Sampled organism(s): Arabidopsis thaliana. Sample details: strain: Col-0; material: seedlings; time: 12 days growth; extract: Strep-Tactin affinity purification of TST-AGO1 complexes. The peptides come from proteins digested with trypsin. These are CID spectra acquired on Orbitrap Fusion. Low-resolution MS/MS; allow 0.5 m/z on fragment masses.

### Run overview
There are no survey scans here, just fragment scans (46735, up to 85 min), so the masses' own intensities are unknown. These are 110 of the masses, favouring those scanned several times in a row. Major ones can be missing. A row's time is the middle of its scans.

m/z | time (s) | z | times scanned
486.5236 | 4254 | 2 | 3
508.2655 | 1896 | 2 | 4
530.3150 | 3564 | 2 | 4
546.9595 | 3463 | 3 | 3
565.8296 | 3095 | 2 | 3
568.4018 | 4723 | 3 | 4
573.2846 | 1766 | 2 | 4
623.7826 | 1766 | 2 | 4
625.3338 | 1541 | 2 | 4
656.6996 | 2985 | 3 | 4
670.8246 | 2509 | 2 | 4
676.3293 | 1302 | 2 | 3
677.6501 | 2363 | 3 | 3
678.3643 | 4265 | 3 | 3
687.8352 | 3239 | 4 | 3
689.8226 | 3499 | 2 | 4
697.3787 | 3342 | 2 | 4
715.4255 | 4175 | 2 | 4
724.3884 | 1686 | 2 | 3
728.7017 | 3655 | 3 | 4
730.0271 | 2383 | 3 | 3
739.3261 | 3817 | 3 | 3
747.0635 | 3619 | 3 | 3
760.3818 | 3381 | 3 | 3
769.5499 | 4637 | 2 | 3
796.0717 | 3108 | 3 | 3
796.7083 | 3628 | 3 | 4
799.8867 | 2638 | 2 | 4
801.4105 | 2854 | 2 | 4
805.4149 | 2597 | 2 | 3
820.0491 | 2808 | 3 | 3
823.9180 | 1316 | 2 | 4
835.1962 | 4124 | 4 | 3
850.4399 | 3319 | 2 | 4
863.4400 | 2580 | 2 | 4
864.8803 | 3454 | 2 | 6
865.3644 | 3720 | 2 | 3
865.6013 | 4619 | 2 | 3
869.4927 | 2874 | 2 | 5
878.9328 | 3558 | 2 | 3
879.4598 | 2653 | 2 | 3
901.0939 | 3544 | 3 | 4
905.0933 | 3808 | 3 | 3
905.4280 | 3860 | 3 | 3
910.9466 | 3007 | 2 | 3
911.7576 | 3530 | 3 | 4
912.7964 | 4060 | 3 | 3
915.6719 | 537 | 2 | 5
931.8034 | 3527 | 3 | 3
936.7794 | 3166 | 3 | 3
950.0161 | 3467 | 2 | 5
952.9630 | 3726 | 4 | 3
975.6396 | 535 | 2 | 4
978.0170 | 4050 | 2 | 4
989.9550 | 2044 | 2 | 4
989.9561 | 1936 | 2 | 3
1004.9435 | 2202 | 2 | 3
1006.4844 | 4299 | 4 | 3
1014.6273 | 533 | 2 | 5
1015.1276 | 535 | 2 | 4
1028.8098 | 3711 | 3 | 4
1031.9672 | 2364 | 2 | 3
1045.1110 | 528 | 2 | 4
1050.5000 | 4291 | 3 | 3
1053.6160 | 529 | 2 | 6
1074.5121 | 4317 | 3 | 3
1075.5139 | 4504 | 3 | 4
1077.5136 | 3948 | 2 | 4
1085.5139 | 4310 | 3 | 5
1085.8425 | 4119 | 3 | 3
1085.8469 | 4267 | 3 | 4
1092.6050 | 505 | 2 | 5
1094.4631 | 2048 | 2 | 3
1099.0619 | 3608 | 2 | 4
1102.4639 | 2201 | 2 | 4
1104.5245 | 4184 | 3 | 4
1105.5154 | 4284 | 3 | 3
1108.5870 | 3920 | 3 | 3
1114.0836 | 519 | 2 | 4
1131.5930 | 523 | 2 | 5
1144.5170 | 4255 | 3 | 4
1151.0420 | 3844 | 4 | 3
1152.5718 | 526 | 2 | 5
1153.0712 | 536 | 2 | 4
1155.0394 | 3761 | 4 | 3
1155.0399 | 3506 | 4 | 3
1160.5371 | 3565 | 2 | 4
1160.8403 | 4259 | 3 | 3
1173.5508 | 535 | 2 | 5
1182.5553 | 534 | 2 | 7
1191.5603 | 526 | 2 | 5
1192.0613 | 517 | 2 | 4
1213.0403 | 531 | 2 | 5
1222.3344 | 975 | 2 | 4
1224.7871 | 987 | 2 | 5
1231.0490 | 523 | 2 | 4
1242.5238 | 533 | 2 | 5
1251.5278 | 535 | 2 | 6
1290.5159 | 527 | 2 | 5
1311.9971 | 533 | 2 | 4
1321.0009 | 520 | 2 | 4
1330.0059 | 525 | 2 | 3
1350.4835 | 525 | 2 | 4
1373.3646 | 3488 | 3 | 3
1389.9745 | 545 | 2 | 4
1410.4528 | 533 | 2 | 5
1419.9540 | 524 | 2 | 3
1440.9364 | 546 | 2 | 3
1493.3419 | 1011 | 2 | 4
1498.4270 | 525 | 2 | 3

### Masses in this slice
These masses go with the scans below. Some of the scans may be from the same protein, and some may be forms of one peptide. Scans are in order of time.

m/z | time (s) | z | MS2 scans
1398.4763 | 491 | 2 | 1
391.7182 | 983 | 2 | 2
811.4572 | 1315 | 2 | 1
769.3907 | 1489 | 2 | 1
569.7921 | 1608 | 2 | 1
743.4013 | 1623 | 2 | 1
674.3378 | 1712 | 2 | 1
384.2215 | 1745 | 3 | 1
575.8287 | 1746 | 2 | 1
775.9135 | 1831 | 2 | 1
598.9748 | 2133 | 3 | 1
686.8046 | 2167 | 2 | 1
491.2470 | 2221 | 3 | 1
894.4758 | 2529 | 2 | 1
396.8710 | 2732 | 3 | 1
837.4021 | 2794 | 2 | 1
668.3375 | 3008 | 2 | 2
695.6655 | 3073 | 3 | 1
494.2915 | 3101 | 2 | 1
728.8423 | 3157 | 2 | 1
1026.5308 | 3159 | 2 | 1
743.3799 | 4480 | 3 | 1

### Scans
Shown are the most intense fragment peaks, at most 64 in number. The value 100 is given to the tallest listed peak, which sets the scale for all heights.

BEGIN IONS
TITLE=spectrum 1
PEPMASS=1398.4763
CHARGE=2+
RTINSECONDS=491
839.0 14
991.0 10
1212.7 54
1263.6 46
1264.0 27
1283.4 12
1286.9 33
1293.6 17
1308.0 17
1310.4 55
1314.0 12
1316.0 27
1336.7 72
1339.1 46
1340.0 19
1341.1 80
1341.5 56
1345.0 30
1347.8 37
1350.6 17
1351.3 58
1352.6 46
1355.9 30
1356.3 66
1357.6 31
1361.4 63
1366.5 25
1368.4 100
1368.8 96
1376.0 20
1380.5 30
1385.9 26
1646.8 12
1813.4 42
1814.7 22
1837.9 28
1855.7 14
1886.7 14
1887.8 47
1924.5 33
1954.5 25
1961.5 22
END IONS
Possible sequences: no confident match

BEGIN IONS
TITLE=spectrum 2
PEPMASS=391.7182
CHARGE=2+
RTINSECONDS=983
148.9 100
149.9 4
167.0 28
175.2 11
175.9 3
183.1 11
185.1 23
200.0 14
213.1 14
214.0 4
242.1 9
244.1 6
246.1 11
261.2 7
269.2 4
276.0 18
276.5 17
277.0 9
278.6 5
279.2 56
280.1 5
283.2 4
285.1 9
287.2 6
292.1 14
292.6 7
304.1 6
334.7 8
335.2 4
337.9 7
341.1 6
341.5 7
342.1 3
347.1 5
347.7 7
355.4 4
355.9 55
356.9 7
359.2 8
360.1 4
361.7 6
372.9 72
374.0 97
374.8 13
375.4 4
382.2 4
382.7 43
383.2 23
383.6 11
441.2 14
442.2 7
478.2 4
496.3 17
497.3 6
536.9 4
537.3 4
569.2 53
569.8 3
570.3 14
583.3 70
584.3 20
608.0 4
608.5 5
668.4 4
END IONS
Possible sequences:
1. AQSHIAR (high, 98%)
Protein: RNA-binding protein BRN1 (BRN1, Q8LFS6)
Assignments:
mz,ion
175.2,y1
246.1,y2
359.2,y3
496.3,y4
583.3,y5
292.1,y5²⁺
200.0,b2
287.2,b3
537.3,b5
183.1,b2-NH3
269.2,b3-H2O
382.7,prec-H2O²⁺
497.3,y4 isotope
584.3,y5 isotope

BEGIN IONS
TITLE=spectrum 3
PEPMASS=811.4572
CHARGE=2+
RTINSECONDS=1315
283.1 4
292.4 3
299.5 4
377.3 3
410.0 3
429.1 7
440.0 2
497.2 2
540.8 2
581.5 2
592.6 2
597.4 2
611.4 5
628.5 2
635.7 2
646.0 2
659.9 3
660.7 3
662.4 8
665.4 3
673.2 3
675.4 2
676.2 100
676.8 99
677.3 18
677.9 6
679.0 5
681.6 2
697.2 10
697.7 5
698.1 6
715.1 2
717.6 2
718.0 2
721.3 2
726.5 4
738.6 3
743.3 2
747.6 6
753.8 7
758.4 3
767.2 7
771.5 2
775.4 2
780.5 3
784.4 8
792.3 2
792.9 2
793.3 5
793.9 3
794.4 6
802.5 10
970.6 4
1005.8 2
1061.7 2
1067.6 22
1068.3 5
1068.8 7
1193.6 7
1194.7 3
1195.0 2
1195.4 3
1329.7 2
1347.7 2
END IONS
Possible sequences:
1. VAQGAKPGEGGQLPGKK (high, 99%)
Protein: Ferredoxin-dependent glutamate synthase 1, chloroplastic/mitochondrial (GLU1, Q9ZNZ7) (or a close relative)
Assignments:
mz,ion
429.1,y4
784.4,y8
970.6,y10
1067.6,y11
662.4,y14²⁺
726.5,y15²⁺
1193.6,b13
1347.7,b15
1329.7,b15-H2O
802.5,prec-H2O²⁺
1194.7,b13 isotope

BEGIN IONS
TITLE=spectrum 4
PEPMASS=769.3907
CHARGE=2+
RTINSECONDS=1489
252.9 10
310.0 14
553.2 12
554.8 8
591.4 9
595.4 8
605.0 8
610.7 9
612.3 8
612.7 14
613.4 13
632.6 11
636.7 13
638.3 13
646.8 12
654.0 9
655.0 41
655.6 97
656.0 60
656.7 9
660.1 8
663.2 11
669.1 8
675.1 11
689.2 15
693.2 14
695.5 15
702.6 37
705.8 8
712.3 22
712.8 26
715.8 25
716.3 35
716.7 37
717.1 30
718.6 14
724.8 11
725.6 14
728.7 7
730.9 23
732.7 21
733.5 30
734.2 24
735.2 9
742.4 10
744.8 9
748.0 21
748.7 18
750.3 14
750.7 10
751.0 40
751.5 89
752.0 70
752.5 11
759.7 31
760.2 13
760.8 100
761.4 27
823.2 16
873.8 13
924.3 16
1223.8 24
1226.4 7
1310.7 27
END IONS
Possible sequences:
1. VQSPTTTTTNATTSK (low, 55%)
Protein: CLP protease regulatory subunit CLPX3, mitochondrial (CLPX3, Q66GN9), if the peptide is right
Assignments:
mz,ion
1223.8,y12
612.7,y12²⁺
1310.7,y13
656.0,y13²⁺
760.8,prec-H2O²⁺

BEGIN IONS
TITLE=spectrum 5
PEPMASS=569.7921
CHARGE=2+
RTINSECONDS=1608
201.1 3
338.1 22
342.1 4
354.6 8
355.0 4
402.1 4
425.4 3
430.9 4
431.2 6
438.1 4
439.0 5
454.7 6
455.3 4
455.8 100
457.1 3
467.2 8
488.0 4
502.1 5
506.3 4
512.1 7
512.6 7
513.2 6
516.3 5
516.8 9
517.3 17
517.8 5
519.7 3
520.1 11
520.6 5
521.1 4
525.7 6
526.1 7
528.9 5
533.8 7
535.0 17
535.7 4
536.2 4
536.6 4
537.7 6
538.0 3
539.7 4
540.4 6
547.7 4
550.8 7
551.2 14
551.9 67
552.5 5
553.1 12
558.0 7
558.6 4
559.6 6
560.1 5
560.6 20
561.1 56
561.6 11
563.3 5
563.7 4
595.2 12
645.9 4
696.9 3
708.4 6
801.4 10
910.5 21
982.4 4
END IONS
Possible sequences:
1. VESDIKEYR (high, 99%)
Protein: At1g18720/F6A14_17 (At1g18720, Q9M9U3)
Assignments:
mz,ion
338.1,y2
467.2,y3
595.2,y4
708.4,y5
910.5,y7
455.8,y7²⁺
520.1,y8²⁺
431.2,b4
801.4,b7
201.1,a2
561.1,prec-H2O²⁺

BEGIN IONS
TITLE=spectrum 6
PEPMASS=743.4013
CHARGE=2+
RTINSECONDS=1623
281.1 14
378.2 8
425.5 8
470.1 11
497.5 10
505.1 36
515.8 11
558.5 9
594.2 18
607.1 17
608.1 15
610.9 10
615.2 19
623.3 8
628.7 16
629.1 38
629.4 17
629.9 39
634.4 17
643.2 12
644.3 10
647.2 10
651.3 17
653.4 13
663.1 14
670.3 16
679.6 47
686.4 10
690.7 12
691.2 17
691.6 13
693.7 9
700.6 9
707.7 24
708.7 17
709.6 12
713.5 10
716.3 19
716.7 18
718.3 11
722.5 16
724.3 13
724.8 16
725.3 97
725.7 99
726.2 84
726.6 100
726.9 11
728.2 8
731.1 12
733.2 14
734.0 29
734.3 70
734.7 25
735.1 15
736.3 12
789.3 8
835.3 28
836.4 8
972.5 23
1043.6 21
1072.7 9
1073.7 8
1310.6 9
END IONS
Possible sequences:
1. SLIEAHVEKTGSSK (high, 99%)
Protein: Ferredoxin-dependent glutamate synthase 1, chloroplastic/mitochondrial (GLU1, Q9ZNZ7)
Assignments:
mz,ion
378.2,y4
607.1,y6
736.3,y7
835.3,y8
972.5,y9
1043.6,y10
651.3,b6
718.3,y7-H2O
425.5,b4-H2O
623.3,a6
734.3,prec-H2O²⁺
836.4,y8 isotope

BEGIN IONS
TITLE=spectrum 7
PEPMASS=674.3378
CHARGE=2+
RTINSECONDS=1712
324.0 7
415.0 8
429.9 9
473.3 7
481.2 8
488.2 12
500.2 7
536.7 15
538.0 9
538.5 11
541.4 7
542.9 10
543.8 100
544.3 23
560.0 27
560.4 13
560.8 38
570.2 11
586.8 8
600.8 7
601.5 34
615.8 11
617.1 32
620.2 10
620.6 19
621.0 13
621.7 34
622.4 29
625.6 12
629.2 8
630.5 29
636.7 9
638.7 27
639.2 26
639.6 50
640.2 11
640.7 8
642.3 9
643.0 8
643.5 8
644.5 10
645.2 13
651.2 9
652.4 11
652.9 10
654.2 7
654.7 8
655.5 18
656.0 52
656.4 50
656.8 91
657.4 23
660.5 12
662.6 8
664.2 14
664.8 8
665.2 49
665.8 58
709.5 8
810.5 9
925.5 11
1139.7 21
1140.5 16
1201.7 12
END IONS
Possible sequences:
1. AHDVDHGLNLEK (high, 98%)
Protein: K(+) efflux antiporter 2, chloroplastic (KEA2, O65272)
Assignments:
mz,ion
810.5,y7
925.5,y8
1139.7,y10
324.0,b3
538.5,b5
1201.7,b11
601.5,b11²⁺
665.2,prec-H2O²⁺
1140.5,y10 isotope

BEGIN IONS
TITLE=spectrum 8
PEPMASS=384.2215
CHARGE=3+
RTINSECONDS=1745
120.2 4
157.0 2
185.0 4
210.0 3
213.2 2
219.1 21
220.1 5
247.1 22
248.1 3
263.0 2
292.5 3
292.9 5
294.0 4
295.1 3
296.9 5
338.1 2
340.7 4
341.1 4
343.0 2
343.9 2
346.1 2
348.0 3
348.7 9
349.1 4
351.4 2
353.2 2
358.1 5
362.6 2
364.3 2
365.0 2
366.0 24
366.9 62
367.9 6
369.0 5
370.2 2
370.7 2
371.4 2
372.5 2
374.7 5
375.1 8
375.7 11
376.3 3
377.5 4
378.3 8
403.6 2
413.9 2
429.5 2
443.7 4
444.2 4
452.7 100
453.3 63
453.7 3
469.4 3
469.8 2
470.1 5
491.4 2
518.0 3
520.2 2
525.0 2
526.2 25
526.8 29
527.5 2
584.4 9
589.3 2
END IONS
Possible sequences:
1. VFVDKATGVSK (fairly high, 90%)
Protein: RNA-binding protein BRN1 (BRN1, Q8LFS6)
Assignments:
mz,ion
491.4,y5
452.7,y9²⁺
526.2,y10²⁺
247.1,b2
219.1,a2
378.3,prec-H2O³⁺
120.2,imm(F)

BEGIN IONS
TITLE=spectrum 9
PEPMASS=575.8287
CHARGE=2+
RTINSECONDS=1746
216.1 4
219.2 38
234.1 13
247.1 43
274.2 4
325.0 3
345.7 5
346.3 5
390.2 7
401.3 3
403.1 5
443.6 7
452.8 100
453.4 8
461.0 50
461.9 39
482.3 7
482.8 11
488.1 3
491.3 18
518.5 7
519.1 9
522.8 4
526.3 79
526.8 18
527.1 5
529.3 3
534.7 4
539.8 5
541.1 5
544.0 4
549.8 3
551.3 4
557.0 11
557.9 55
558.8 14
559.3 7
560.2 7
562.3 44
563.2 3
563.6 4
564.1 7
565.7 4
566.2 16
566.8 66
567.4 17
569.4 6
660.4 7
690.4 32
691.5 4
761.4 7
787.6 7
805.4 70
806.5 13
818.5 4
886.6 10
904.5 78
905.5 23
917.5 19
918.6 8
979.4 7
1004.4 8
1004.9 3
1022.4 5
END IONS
Same neutral mass as scan 8, in a different charge state and at about the same time. Recurring here: that scan's b2, y5, y9²⁺ and y10²⁺.
Possible sequences:
1. VFVDKATGVSK (high, 99%)
Protein: RNA-binding protein BRN1 (BRN1, Q8LFS6)
Assignments:
mz,ion
234.1,y2
390.2,y4
491.3,y5
562.3,y6
690.4,y7
345.7,y7²⁺
805.4,y8
904.5,y9
452.8,y9²⁺
526.3,y10²⁺
247.1,b2
346.3,b3
660.4,b6
761.4,b7
818.5,b8
917.5,b9
1004.4,b10
216.1,y2-H2O
886.6,y9-H2O
219.2,a2
566.8,prec-H2O²⁺
563.2,y6 isotope
691.5,y7 isotope
806.5,y8 isotope
905.5,y9 isotope
918.6,b9 isotope

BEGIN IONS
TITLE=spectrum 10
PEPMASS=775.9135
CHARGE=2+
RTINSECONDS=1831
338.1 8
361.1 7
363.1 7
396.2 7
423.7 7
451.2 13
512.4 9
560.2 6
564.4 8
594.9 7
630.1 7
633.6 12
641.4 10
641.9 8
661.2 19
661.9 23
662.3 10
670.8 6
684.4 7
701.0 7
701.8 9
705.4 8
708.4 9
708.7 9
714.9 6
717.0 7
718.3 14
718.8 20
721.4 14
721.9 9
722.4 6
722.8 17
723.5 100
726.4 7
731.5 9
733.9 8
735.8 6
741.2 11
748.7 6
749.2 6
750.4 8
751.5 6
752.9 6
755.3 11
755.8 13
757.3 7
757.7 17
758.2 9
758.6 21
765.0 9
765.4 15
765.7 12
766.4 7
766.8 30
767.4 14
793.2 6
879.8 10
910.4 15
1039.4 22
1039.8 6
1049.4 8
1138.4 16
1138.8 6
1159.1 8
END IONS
Relative to scan 5, the neutral mass is about 412.24 Da heavier. The peaks in common include that scan's y2, y5 and y7. Shifted by that mass, divided by the ion's charge: that scan's y8²⁺ to 726.4 (y12²⁺ here).
Possible sequences:
1. VNAKVESDIKEYR (high, 99%)
Protein: At1g18720/F6A14_17 (At1g18720, Q9M9U3)
Assignments:
mz,ion
338.1,y2
708.4,y5
910.4,y7
1039.4,y8
1138.4,y9
726.4,y12²⁺
512.4,b5
641.4,b6
396.2,b4-NH3
766.8,prec-H2O²⁺

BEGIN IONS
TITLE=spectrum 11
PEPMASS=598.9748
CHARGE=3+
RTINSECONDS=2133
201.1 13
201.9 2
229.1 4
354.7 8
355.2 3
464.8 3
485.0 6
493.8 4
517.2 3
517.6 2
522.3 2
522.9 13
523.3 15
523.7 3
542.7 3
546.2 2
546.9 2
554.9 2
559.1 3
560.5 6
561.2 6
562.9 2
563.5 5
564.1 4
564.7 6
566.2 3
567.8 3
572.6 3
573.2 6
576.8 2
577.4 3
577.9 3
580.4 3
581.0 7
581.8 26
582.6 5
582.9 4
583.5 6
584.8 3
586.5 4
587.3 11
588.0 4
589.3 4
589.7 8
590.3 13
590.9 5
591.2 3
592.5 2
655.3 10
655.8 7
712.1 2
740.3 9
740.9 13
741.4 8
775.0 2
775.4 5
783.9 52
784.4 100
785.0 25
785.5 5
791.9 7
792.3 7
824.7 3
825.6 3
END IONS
Possible sequences:
1. LLSSTNQPSFMKQADK (very low, 35%)
Protein: ATP-dependent 6-phosphofructokinase 1 (PFK1, Q9M0F9), if the peptide is right
Assignments:
mz,ion
589.3,y5
590.3,y10²⁺
784.4,y14²⁺
201.1,b4²⁺
581.8,y10-NH3²⁺ or y10-H2O²⁺

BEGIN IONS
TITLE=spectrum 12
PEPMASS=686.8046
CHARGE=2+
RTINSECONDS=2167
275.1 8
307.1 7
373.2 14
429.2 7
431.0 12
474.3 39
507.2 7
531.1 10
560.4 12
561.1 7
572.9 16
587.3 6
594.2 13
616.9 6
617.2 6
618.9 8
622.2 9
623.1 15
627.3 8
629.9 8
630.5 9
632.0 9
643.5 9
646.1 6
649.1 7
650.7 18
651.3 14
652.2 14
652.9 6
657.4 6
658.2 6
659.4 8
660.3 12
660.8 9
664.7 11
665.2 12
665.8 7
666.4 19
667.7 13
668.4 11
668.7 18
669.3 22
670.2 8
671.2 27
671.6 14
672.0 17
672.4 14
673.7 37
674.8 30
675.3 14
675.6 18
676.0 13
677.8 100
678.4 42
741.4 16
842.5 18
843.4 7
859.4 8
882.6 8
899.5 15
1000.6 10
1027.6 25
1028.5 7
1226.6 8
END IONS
Possible sequences:
1. C[Carbamidomethyl]GGAGQTFSSIC[Carbamidomethyl]K (high, 98%)
Protein: Chaperone protein dnaJ GFA2, mitochondrial (GFA2, Q8GWW8)
Assignments:
mz,ion
307.1,y2
507.2,y4
594.2,y5
741.4,y6
842.5,y7
1027.6,y9
275.1,b3
531.1,b6
1226.6,b12
677.8,prec-H2O²⁺
843.4,y7 isotope
1028.5,y9 isotope

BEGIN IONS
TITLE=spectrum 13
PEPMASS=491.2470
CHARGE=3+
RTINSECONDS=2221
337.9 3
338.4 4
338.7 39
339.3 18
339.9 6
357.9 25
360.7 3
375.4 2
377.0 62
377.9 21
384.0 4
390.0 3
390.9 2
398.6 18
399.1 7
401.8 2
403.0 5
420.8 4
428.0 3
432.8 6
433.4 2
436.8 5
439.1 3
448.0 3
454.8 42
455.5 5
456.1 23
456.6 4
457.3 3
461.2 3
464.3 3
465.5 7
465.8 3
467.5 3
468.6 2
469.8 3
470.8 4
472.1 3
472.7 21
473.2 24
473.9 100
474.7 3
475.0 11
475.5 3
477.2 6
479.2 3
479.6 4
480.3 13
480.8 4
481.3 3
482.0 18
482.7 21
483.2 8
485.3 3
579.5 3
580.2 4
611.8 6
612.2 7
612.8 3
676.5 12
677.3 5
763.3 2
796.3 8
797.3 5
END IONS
Possible sequences: unknown

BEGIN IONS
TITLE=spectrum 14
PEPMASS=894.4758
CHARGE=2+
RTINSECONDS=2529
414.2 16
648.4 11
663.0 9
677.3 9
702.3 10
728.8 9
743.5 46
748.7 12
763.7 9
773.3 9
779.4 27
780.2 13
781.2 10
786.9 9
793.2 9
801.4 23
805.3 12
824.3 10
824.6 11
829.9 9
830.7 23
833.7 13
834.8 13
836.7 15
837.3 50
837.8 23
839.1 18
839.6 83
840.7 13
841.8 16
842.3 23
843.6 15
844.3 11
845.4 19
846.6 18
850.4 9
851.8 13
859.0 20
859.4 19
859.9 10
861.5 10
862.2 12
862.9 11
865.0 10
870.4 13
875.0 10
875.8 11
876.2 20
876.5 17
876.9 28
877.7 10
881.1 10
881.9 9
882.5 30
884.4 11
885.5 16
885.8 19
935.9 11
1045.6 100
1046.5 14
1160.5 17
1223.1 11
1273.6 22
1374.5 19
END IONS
Possible sequences:
1. SVKVTIDPGVDNSDTLK (fairly high, 90%)
Protein: Chaperone protein dnaJ GFA2, mitochondrial (GFA2, Q8GWW8)
Assignments:
mz,ion
677.3,y6
1045.6,y10
1160.5,y11
1273.6,y12
1374.5,y13
801.4,y15²⁺
414.2,b4
743.5,b7
885.5,prec-H2O²⁺
1046.5,y10 isotope

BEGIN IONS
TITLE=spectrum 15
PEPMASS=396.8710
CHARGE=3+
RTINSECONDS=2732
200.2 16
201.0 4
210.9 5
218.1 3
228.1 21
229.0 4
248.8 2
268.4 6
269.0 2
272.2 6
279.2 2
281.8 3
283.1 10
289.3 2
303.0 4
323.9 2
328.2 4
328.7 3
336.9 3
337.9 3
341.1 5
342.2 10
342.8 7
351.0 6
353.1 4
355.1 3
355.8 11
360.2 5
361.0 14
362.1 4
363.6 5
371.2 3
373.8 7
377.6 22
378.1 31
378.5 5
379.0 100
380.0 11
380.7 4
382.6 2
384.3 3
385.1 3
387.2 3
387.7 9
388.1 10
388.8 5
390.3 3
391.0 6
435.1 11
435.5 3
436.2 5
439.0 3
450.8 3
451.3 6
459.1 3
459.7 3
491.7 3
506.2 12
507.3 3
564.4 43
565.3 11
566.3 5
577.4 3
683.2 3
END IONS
Possible sequences:
1. GHPFPFAYPR (fairly high, 90%)
Protein: RNA-binding protein BRN1 (BRN1, Q8LFS6)
Assignments:
mz,ion
272.2,y2
435.1,y3
506.2,y4
683.2,b6
342.2,b6²⁺
377.6,b7²⁺
507.3,y4 isotope

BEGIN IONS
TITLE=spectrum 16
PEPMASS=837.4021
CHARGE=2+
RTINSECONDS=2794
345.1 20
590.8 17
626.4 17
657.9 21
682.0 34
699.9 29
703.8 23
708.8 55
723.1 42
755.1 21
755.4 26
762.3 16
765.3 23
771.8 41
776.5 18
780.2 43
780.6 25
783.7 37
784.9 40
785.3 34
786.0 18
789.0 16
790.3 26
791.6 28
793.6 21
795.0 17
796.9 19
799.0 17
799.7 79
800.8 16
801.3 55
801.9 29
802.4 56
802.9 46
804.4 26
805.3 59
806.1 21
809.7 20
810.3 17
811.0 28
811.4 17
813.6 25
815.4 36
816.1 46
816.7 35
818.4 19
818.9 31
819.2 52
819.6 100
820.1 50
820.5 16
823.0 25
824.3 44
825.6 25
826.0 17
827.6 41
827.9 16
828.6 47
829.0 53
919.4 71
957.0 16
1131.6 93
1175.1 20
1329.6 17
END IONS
Possible sequences:
1. C[Carbamidomethyl]PSPTPDPNAVLYSR (fairly high, 90%)
Protein: Peroxidase 21 (PER21, Q42580)
Assignments:
mz,ion
919.4,y8
1131.6,y10
1329.6,y12
345.1,b3
755.4,b7
804.4,y7-H2O
828.6,prec-H2O²⁺

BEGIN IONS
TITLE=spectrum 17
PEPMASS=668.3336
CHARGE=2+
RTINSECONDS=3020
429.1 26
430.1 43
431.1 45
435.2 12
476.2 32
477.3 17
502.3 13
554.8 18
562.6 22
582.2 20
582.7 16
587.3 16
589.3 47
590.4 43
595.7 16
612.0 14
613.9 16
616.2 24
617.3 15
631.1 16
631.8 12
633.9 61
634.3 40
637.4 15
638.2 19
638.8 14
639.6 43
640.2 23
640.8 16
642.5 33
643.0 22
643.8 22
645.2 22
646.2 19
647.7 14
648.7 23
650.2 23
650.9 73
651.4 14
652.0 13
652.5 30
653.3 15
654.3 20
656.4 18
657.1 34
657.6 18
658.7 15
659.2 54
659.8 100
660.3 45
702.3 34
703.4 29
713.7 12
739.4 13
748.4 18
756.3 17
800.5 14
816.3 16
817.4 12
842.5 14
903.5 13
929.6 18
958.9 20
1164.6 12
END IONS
Possible sequences:
1. SC[Carbamidomethyl]DASLLLETAR (low, 60%)
2. GNM[Oxidation]TVDEALKNK (very low, 5%)
Another sequence also explains some of the peaks.
Protein: Peroxidase 21 (PER21, Q42580), if the peptide is right
Assignments, assuming the first:
mz,ion
476.2,y4
589.3,y5
702.3,y6
634.3,b6
616.2,b6-H2O
659.8,prec-H2O²⁺

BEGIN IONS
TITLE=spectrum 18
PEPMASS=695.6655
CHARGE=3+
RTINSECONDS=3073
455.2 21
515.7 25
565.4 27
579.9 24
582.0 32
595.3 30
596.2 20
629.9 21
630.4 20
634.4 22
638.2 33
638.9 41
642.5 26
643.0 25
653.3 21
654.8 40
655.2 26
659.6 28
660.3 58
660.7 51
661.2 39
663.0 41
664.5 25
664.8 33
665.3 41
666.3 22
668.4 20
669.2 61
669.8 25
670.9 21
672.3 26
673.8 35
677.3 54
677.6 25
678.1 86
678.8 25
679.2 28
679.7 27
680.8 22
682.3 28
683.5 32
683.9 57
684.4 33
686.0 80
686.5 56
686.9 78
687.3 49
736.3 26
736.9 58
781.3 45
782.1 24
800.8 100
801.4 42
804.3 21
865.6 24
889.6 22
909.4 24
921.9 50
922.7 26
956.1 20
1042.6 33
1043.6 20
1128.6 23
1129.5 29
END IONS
Possible sequences:
1. ELLEEFSKAEQGEYEQR (high, 99%)
Protein: Chaperone protein dnaJ GFA2, mitochondrial (GFA2, Q8GWW8)
Assignments:
mz,ion
595.3,y4
781.3,y6
909.4,y7
455.2,y7²⁺
663.0,y11²⁺
736.3,y12²⁺
800.8,y13²⁺
865.6,y14²⁺
921.9,y15²⁺
956.1,b16²⁺
579.9,b10-H2O²⁺
672.3,b12-H2O²⁺
782.1,y6 isotope

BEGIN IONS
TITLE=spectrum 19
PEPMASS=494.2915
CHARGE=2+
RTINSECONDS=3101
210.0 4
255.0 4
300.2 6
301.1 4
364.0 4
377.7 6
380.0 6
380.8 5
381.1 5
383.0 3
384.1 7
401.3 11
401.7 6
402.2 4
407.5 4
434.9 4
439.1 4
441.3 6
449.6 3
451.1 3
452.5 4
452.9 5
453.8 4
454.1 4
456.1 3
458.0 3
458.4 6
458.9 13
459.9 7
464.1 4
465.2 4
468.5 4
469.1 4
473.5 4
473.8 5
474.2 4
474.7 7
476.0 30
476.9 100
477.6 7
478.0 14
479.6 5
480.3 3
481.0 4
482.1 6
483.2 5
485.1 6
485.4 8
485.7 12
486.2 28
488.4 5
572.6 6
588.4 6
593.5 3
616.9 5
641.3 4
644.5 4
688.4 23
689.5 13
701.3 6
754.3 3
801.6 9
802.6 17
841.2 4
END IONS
Possible sequences: unidentified

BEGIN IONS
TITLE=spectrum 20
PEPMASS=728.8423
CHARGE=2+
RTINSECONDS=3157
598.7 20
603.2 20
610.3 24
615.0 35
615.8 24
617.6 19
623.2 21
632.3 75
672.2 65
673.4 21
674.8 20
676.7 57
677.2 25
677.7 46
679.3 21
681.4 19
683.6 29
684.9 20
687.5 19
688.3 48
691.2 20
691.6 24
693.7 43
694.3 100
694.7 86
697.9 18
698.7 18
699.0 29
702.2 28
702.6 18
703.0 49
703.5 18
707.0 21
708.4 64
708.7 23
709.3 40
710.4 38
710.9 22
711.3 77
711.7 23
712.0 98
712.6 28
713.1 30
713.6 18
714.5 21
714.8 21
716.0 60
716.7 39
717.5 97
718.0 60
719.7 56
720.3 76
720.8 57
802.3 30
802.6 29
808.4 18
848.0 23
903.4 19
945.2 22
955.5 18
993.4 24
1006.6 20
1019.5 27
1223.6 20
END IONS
Possible sequences:
1. SFGFDTAVEEAQR (fairly high, 90%)
Protein: ATP-dependent 6-phosphofructokinase 1 (PFK1, Q9M0F9) (or a close relative)
Assignments:
mz,ion
632.3,y5
802.3,y7
903.4,y8
720.3,prec-H2O²⁺

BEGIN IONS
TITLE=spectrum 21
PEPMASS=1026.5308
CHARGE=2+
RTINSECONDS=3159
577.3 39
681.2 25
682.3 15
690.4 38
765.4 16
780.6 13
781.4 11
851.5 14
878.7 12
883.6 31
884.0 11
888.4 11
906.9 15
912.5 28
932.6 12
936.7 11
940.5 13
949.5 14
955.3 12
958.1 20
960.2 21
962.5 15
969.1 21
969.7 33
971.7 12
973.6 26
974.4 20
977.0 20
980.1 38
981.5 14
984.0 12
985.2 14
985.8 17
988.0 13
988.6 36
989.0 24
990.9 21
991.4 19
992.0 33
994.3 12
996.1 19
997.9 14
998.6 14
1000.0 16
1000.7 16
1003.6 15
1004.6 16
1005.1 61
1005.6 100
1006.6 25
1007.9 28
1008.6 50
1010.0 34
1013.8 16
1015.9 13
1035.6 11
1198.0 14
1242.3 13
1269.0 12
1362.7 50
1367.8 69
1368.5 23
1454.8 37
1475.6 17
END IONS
Possible sequences:
1. ATNPTLSPSHLQDLPGFTR (fairly high, 90%)
Protein: (S)-ureidoglycine aminohydrolase (UGLYAH, Q8GXV5)
Assignments:
mz,ion
577.3,y5
690.4,y6
1367.8,y12
1454.8,y13
883.6,y16²⁺
940.5,y17²⁺
1362.7,b13
1475.6,b14
765.4,b8-NH3
851.5,b9-H2O
988.6,b10-H2O

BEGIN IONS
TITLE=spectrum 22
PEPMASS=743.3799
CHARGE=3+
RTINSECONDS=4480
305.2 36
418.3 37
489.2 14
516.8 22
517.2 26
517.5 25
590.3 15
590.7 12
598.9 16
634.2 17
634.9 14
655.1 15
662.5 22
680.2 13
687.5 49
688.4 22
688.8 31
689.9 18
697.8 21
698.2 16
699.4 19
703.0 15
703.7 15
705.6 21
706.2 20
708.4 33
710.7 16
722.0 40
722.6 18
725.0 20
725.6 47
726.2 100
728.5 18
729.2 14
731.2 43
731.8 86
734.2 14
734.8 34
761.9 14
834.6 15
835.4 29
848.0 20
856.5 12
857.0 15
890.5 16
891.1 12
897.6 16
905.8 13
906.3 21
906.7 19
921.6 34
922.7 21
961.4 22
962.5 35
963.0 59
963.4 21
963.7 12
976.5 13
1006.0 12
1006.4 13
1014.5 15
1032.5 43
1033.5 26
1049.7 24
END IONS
Possible sequences:
1. EFGDQELAAAFQSFGIVLSAK (high, 99%)
Protein: RNA-binding protein BRN1 (BRN1, Q8LFS6)
Assignments:
mz,ion
305.2,y3
418.3,y4
687.5,y7
834.6,y8
921.6,y9
598.9,y11²⁺
705.6,y14²⁺
761.9,y15²⁺
976.5,y19²⁺
961.4,b9
1032.5,b10
697.8,b13²⁺
856.5,b16²⁺
962.5,b18²⁺
1006.0,b19²⁺
688.8,b13-H2O²⁺
517.2,y5 or b10²⁺
890.5,b8 or y17²⁺
688.4,y7 isotope
922.7,y9 isotope
1033.5,b10 isotope

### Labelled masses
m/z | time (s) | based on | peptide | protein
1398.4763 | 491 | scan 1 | unknown | -
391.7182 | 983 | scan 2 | AQSHIAR | BRN1
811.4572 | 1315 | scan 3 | VAQGAKPGEGGQLPGKK | GLU1 (or a close relative)
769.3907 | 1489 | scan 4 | VQSPTTTTTNATTSK (uncertain) | CLPX3, if the peptide is right
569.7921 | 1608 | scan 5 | VESDIKEYR | At1g18720/F6A14_17 (Q9M9U3)
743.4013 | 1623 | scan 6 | SLIEAHVEKTGSSK | GLU1
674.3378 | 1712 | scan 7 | AHDVDHGLNLEK | KEA2
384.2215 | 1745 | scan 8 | VFVDKATGVSK | BRN1
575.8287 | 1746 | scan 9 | VFVDKATGVSK | BRN1
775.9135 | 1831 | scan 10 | VNAKVESDIKEYR | At1g18720/F6A14_17 (Q9M9U3)
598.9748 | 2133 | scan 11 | LLSSTNQPSFMKQADK (only a guess) | PFK1, if the peptide is right
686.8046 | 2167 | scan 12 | C[Carbamidomethyl]GGAGQTFSSIC[Carbamidomethyl]K | GFA2
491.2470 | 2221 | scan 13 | unknown | -
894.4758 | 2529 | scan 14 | SVKVTIDPGVDNSDTLK | GFA2
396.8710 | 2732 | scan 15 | GHPFPFAYPR | BRN1
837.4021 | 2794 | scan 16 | C[Carbamidomethyl]PSPTPDPNAVLYSR | PER21
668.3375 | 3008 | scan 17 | SC[Carbamidomethyl]DASLLLETAR (uncertain) | PER21, if the peptide is right
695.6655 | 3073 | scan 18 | ELLEEFSKAEQGEYEQR | GFA2
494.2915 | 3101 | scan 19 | unknown | -
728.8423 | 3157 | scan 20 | SFGFDTAVEEAQR | PFK1 (or a close relative)
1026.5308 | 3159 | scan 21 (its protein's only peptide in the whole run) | ATNPTLSPSHLQDLPGFTR | UGLYAH (rests on one peptide)
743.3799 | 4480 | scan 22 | EFGDQELAAAFQSFGIVLSAK | BRN1

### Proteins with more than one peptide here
- Scans 2, 8, 9, 15 and 22: 4 peptides of RNA-binding protein BRN1 (BRN1, Q8LFS6). These scans cover residues 198-204, 301-310 and 359-390 of its 441 residues.
- Scans 3 and 6: 2 peptides of Ferredoxin-dependent glutamate synthase 1, chloroplastic/mitochondrial (GLU1, Q9ZNZ7). These scans cover residues 1067-1083 and 1563-1576 of its 1622 residues. 1 of the peptides could also come from a close relative.
- Scans 5 and 10: 2 peptides of At1g18720/F6A14_17 (At1g18720, Q9M9U3). These scans cover residues 184-196 of its 206 residues.
- Scans 12, 14 and 18: 3 peptides of Chaperone protein dnaJ GFA2, mitochondrial (GFA2, Q8GWW8). These scans cover residues 280-292, 305-321 and 433-449 of its 456 residues.